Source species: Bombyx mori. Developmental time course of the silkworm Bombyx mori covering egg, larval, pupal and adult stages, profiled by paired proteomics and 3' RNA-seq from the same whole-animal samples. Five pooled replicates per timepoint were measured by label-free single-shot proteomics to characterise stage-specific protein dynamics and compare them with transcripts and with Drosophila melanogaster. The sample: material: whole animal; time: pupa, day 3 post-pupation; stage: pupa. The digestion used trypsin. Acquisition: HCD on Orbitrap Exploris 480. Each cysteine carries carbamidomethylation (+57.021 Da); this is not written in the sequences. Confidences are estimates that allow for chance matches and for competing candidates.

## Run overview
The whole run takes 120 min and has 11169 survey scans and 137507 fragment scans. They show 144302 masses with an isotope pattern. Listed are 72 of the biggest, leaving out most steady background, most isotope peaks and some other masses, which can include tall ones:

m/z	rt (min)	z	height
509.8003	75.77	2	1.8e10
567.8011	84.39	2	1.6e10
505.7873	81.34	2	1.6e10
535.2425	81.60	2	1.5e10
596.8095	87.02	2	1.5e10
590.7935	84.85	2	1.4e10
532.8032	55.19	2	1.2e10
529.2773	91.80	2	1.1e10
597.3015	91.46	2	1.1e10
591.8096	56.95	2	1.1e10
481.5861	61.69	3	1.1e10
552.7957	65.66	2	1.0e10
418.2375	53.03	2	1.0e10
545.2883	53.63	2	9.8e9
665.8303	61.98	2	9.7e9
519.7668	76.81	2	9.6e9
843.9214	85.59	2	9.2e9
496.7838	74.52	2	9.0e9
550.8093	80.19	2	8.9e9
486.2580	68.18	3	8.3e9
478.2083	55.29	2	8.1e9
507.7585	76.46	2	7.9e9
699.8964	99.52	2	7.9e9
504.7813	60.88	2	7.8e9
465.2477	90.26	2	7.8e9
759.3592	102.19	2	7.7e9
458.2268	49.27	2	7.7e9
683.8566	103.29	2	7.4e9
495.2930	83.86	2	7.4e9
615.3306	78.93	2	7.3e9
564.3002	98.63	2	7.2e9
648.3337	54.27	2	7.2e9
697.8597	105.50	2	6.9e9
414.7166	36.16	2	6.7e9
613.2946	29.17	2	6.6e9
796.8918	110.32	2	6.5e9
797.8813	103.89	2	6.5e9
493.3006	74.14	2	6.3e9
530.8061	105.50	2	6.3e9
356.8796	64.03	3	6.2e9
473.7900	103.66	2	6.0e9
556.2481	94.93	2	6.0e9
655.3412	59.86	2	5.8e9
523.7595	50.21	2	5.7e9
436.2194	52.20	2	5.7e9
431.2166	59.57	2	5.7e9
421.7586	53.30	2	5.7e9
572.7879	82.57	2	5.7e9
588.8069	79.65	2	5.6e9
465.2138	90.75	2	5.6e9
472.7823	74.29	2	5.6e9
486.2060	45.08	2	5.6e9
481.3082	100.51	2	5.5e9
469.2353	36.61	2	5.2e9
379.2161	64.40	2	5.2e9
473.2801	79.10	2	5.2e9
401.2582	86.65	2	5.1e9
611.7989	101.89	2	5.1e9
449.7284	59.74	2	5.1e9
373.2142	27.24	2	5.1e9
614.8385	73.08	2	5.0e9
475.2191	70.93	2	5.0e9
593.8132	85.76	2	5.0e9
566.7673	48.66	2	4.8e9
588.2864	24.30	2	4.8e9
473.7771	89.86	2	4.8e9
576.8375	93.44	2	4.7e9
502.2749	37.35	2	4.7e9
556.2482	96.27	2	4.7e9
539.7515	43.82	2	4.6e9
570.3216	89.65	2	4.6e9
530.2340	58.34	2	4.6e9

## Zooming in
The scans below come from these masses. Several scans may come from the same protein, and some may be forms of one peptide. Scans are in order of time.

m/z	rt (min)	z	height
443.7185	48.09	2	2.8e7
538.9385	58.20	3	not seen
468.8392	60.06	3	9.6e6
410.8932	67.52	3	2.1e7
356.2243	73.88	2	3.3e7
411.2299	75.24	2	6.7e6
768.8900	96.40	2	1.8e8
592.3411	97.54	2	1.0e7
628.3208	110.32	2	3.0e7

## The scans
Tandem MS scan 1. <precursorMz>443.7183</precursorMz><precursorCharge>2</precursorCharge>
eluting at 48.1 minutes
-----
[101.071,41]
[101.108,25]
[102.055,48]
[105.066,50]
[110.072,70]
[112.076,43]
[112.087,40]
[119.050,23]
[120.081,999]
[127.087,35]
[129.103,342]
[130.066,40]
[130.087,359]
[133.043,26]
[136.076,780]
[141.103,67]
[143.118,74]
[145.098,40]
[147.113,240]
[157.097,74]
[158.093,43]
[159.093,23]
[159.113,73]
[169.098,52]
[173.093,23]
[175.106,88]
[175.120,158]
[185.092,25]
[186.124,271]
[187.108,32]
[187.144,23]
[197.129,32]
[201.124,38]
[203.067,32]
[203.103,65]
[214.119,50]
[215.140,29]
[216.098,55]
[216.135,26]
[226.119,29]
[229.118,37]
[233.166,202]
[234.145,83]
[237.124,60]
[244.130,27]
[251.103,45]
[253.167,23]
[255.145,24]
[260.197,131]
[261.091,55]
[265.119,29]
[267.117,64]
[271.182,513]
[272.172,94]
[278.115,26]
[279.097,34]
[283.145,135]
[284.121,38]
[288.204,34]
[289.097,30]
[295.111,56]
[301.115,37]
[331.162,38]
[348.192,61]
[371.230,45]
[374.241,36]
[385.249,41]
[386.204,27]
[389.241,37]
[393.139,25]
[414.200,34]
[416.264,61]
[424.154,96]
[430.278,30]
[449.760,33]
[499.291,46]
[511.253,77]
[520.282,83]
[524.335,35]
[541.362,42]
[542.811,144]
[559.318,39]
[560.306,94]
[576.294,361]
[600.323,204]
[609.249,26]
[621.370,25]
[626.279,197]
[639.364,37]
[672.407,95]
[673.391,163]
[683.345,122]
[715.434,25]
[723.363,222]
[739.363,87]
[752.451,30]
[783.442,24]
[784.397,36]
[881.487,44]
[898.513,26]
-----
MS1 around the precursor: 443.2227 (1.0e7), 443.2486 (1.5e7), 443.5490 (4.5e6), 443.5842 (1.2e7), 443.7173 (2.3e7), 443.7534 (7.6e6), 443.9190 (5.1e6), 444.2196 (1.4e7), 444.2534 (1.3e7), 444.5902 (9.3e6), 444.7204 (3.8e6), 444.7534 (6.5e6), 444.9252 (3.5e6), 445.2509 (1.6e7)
Peak annotations: no ion series assigned
Suggested sequence: none found

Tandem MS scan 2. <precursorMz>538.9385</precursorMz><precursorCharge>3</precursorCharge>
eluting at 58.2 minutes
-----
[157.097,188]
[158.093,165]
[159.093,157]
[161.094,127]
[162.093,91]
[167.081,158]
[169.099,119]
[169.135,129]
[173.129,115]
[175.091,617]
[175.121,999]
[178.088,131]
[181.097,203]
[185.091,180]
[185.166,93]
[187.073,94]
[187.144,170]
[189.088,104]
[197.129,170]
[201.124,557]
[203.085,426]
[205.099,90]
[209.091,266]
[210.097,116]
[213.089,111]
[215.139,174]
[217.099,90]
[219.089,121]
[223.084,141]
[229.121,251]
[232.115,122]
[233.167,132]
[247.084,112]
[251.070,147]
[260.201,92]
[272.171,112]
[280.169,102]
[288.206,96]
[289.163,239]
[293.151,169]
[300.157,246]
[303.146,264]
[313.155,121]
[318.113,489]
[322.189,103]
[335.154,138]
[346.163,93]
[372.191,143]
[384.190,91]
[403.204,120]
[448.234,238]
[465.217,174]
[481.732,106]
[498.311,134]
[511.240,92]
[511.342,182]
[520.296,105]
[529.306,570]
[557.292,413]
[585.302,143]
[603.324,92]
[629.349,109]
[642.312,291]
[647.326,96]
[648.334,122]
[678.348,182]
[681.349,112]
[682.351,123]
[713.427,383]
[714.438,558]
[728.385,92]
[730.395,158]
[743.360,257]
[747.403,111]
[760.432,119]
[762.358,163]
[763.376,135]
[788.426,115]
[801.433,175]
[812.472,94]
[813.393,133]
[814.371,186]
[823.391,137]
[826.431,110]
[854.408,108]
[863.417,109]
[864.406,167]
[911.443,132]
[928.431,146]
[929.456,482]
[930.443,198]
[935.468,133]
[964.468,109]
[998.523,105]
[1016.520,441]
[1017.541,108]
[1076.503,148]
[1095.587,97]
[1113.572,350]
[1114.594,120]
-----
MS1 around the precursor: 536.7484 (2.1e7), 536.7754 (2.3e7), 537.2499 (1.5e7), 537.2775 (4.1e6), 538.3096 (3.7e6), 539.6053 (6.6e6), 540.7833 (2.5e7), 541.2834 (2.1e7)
Peak annotations:
- a2, 175.091
- b2, 203.085
- y2, 260.201
- b3, 318.113
- y4, 498.311
- y11++, 557.292
- y5, 629.349
- y6, 730.395
- y7, 801.433
- b9, 814.371
- y10-H2O, 998.523
- y10, 1016.520
- y11, 1113.572
Suggested sequence: MADIAPSGAATMHTIK
Estimated probability: 0.99
Not ruled out: -
Protein: Golgi SNAP receptor complex member 1 (101743225, A0A8R1WKJ6)

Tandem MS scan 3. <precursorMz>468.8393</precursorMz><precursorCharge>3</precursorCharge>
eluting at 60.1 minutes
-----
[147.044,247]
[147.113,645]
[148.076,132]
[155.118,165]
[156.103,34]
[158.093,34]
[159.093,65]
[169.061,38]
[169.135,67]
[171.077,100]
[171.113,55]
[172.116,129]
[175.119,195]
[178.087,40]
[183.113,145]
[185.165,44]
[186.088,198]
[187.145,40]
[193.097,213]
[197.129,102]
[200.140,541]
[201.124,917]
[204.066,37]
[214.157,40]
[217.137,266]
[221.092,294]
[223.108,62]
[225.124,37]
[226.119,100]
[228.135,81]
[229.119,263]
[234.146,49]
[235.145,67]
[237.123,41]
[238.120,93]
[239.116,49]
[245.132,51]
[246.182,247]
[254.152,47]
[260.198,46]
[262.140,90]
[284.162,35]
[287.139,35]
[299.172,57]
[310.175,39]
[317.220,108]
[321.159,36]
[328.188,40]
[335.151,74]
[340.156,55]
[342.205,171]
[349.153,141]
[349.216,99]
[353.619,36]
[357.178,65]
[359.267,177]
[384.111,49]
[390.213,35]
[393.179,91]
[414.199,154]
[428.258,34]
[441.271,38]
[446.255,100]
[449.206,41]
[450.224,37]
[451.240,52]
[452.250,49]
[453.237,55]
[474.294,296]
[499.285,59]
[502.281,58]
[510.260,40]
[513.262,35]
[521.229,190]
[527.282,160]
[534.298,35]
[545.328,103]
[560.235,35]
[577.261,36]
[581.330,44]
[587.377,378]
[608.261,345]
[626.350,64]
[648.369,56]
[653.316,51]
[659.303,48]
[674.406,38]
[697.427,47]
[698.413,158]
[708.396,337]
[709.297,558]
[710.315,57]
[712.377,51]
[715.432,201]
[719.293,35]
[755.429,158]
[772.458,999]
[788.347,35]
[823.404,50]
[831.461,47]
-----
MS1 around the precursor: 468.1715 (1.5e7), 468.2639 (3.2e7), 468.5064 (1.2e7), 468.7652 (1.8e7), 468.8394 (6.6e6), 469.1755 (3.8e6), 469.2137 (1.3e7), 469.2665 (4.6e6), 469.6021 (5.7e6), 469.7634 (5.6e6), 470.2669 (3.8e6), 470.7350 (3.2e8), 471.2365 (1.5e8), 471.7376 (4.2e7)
Peak annotations: no ion series assigned
Suggested sequence: no confident match

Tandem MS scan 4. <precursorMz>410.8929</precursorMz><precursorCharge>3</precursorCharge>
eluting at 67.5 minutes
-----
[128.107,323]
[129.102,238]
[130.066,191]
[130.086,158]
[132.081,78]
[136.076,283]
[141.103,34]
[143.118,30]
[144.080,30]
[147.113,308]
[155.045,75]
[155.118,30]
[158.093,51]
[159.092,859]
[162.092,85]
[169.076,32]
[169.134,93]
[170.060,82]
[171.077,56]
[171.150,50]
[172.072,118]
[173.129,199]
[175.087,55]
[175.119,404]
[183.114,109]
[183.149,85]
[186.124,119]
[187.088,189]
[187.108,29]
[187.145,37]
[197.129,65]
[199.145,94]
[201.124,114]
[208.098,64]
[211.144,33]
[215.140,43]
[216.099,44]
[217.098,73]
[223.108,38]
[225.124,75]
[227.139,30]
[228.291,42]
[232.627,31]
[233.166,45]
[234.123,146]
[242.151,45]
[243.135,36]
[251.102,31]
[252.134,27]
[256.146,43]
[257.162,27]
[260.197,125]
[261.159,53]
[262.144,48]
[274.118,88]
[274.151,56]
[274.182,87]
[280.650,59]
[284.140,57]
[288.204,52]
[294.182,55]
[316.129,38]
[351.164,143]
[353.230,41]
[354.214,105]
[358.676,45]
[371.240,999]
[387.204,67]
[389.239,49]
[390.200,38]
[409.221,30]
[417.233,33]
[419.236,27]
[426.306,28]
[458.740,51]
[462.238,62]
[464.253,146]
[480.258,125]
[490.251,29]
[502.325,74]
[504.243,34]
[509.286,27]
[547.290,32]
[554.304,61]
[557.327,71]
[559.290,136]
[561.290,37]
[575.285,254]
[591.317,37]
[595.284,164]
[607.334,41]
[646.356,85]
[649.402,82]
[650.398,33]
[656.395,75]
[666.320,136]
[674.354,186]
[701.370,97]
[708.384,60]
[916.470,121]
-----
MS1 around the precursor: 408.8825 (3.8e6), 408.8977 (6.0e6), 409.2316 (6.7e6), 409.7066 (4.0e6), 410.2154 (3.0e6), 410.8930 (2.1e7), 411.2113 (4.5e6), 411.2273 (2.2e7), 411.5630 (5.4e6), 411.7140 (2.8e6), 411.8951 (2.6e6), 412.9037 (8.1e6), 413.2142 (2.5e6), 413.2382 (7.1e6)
Peak annotations:
- y1-NH3, 158.093
- a2, 173.129
- y1, 175.119
- b2-H2O, 183.114
- b2, 201.124
- y2, 288.204
- y7++, 458.740
- y4, 554.304
- y5, 701.370
- y7, 916.470
Suggested sequence: LSISQFHELR via the M+1 peak
Estimated probability: 0.70
Not ruled out: LSADDQEVILK, probability 0.10; something unlisted, probability 0.20
Different peptides fit this precursor.
Protein: COMM domain-containing protein 5 (A0A8R1WHV5), if the peptide is right

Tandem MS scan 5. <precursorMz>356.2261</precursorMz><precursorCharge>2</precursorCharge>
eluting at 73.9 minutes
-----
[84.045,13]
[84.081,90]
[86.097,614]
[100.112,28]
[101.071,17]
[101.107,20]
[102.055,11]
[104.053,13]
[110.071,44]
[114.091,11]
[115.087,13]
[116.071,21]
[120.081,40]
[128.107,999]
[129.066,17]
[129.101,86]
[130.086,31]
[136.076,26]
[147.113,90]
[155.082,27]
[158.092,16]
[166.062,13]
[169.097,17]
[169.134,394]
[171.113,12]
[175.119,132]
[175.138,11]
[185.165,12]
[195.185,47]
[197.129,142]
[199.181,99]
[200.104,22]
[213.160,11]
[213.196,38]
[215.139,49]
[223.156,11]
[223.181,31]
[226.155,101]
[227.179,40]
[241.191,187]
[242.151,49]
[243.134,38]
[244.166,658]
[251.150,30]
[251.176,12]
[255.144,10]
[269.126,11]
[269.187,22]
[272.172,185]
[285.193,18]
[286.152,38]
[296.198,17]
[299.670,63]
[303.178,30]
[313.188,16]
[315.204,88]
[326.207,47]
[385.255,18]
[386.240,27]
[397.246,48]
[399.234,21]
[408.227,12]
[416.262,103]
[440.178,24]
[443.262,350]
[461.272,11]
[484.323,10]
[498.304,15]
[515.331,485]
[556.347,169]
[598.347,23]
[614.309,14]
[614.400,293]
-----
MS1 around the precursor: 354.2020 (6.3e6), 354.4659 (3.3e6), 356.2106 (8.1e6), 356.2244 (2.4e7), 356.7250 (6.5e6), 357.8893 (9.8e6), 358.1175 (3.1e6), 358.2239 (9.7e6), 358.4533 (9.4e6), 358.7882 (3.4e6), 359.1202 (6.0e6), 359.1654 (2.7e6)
Peak annotations: no ion series assigned
Suggested sequence: unknown

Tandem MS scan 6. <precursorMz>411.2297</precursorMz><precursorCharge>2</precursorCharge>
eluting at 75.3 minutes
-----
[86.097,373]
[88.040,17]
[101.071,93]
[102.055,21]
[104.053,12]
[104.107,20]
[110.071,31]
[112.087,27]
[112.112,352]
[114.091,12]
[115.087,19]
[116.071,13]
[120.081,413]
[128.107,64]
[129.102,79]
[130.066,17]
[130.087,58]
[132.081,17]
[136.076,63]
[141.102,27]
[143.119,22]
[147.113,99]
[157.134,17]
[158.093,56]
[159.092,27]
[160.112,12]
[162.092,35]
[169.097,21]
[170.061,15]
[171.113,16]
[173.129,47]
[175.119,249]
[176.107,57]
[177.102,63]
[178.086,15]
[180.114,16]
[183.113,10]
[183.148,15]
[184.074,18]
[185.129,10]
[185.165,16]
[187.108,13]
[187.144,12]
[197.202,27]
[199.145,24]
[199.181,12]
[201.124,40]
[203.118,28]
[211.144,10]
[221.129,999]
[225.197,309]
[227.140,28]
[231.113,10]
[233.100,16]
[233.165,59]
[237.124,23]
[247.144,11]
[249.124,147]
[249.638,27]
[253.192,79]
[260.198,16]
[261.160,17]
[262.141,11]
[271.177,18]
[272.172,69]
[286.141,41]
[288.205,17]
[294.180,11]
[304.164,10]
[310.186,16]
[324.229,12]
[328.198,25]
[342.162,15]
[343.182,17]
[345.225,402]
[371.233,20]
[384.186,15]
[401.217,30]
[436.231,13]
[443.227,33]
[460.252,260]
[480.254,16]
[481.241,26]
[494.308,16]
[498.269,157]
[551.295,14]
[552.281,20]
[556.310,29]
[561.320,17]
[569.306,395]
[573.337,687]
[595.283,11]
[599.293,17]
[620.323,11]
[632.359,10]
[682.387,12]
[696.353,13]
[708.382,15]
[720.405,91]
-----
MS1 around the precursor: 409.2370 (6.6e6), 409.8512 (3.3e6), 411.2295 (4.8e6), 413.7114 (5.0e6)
Peak annotations:
- immonium L/I, 86.097
- immonium D, 88.040
- immonium R-NH3, 112.087
- immonium F, 120.081
- internal GL-CO, 143.119
- y1-NH3, 158.093
- internal GL, 171.113
- y1, 175.119
- a2, 221.129
- b2-H2O, 231.113
- internal FL-CO, 233.165
- b2, 249.124
- internal FL, 261.160
- y2-NH3, 271.177
- internal LDG, 286.141
- y2, 288.205
- y3-NH3, 328.198
- y3, 345.225
- y4-NH3, 443.227
- y4, 460.252
- y5-NH3, 556.310
- y5, 573.337
- y6, 720.405
Suggested sequence: TFLDGLR
Estimated probability: 0.99
Not ruled out: -
Protein: COMM domain-containing protein 5 (A0A8R1WHV5)

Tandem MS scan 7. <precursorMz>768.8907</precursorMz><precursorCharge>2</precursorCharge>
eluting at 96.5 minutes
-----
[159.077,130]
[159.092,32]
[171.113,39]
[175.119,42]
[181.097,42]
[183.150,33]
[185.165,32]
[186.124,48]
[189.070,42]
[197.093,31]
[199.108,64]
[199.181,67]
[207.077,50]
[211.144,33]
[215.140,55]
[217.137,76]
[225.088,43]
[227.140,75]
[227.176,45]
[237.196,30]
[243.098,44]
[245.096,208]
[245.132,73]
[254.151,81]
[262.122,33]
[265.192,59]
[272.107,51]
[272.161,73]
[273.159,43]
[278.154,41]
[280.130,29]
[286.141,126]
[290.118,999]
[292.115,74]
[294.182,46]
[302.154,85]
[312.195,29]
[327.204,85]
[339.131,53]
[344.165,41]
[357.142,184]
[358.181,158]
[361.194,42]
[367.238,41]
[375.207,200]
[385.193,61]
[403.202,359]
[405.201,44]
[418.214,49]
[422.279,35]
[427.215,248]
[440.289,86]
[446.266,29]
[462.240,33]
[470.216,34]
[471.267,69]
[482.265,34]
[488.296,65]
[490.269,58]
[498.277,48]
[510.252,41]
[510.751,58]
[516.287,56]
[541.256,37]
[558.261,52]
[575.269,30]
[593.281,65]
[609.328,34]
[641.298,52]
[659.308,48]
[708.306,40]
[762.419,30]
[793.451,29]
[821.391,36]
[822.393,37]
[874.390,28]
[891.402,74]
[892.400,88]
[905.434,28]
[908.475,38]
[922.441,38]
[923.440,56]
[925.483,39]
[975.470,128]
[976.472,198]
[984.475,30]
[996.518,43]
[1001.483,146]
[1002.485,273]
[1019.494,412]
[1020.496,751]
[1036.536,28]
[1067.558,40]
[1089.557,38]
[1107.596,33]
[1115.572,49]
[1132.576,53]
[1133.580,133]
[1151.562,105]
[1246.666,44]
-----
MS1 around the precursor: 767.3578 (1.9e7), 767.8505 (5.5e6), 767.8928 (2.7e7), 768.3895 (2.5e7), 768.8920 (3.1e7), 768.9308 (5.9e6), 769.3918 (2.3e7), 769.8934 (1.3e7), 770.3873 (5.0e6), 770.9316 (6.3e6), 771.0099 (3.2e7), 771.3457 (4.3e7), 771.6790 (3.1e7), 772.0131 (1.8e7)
Peak annotations: no ion series assigned
Suggested sequence: not identified

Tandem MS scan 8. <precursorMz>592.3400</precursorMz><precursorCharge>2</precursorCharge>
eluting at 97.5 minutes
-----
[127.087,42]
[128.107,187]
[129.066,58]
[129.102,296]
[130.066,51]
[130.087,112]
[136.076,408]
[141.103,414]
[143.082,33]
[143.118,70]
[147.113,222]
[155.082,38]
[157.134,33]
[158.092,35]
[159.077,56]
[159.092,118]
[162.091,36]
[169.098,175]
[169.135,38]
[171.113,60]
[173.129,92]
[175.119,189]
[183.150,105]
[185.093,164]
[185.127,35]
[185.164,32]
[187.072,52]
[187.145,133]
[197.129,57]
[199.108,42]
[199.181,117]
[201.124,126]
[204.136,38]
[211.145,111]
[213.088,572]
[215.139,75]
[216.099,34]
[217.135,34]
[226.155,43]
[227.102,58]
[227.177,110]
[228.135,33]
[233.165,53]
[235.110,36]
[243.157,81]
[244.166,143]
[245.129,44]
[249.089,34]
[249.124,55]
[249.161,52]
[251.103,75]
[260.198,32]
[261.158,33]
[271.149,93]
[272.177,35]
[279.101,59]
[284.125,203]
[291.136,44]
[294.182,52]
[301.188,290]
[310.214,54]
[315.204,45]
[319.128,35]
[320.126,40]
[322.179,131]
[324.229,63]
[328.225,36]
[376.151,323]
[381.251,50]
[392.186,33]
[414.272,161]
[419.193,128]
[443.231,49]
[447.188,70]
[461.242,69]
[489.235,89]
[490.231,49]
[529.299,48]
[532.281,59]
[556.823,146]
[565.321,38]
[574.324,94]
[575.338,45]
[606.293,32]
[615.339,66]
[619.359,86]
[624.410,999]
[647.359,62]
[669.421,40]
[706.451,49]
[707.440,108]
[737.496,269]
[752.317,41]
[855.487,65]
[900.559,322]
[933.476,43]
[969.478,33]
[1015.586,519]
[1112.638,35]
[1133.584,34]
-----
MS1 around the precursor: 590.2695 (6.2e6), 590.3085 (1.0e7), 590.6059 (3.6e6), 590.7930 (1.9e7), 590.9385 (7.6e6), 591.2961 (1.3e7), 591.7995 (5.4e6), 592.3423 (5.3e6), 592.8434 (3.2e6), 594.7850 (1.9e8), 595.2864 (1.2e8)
Peak annotations:
- internal GP-CO, 127.087
- y1-H2O, 129.102
- y1-NH3, 130.087
- immonium Y, 136.076
- a2, 141.103
- internal LG-CO, 143.118
- y1, 147.113
- internal GP, 155.082
- b2, 169.098
- internal LG, 171.113
- internal LP-CO, 183.150
- internal PD-CO, 185.093
- internal LL-CO, 199.181
- internal LP, 211.145
- internal PD, 213.088
- y2-H2O, 226.155
- internal LL, 227.177
- y2, 244.166
- internal DY-CO, 251.103
- internal DY, 279.101
- b3, 284.125
- y3, 301.188
- internal LPL, 324.229
- internal PDY, 376.151
- internal PLLG, 381.251
- internal DYL, 392.186
- y4, 414.272
- a4, 419.193
- b4, 447.188
- internal PDYL, 489.235
- y10++, 556.823
- y6, 624.410
- y7, 737.496
- y8, 900.559
- y9, 1015.586
- y10, 1112.638
Suggested sequence: APDYLPLLGPK
Estimated probability: 0.99
Not ruled out: -
Protein: Uncharacterized protein (A0A8R2R7Z7)

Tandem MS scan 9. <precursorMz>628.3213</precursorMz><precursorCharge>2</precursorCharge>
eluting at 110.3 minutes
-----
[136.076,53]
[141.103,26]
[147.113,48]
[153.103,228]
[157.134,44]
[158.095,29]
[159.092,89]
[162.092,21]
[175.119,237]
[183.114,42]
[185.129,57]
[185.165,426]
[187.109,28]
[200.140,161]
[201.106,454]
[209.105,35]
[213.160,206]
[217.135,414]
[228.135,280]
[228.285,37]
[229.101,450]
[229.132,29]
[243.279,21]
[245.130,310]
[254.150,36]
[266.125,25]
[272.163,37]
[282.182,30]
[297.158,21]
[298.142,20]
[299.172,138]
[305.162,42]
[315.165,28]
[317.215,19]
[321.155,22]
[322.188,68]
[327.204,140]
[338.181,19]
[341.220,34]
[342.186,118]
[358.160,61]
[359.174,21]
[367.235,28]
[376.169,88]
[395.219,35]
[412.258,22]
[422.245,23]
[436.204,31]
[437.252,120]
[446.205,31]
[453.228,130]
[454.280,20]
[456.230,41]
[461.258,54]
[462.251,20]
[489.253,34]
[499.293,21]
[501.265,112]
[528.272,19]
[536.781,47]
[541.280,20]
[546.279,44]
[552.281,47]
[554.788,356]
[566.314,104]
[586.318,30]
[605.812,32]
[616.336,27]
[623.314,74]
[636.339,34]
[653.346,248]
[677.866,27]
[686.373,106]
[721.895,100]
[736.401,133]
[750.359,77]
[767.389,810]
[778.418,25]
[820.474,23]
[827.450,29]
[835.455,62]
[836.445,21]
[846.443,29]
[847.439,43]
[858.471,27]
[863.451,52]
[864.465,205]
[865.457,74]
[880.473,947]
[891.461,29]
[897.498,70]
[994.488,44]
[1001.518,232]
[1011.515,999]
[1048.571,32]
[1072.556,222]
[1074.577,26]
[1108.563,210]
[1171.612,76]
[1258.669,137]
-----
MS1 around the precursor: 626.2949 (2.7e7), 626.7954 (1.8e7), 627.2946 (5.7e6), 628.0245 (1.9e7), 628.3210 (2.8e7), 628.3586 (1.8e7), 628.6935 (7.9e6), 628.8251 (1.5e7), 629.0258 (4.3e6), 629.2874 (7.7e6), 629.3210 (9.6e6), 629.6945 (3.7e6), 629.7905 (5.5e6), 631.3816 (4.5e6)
Peak annotations:
- y1-NH3, 158.095
- y1, 175.119
- internal LN-CO, 200.140
- internal PM-CO, 201.106
- a2, 217.135
- internal LN, 228.135
- internal PM, 229.101
- b2, 245.130
- internal LNS-H2O, 297.158
- y2-NH3, 305.162
- internal LNS, 315.165
- y2, 322.188
- internal PML, 342.186
- b3-H2O, 358.160
- internal MLN, 359.174
- b3, 376.169
- y3-NH3, 436.204
- internal MLNS, 446.205
- y3, 453.228
- internal PMLN, 456.230
- a4, 461.258
- b4, 489.253
- y9-NH3++, 546.279
- y9++, 554.788
- y4, 566.314
- y5, 653.346
- y6-NH3, 750.359
- y6, 767.389
- y7-NH3, 863.451
- y7, 880.473
- y8-NH3, 994.488
- y8, 1011.515
- y9, 1108.563
Suggested sequence: FPMLNSLMFR
Estimated probability: 0.99
Not ruled out: -
Protein: Golgi SNAP receptor complex member 1 (101743225, A0A8R1WKJ6)
Looks chimeric with: VLNLALSVAHQLADVYR (3+, m/z 628.03): b2 213.160, b3 327.204, y2 338.181, y3 437.252, y4 552.281, y5 623.314, y6 736.401, y7 864.465, y8 1001.518, y9 1072.556

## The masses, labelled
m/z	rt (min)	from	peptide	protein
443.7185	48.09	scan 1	unassigned	-
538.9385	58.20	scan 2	MADIAPSGAATMHTIK	Golgi SNAP receptor complex member 1 (A0A8R1WKJ6)
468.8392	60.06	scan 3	unassigned	-
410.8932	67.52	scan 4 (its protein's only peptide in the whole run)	LSISQFHELR via the M+1 peak (uncertain)	COMM domain-containing protein 5 (A0A8R1WHV5), if the peptide is right (rests on one peptide)
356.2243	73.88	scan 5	unassigned	-
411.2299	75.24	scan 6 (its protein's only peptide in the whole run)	TFLDGLR	COMM domain-containing protein 5 (A0A8R1WHV5) (rests on one peptide)
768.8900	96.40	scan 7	unassigned	-
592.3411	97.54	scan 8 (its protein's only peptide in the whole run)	APDYLPLLGPK	Uncharacterized protein (A0A8R2R7Z7) (rests on one peptide)
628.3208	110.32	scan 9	FPMLNSLMFR	Golgi SNAP receptor complex member 1 (A0A8R1WKJ6)

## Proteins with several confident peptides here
- Scans 2 and 9: 2 peptides of Golgi SNAP receptor complex member 1 (101743225, A0A8R1WKJ6). These scans cover residues 76-91 and 188-197 of its 226 residues.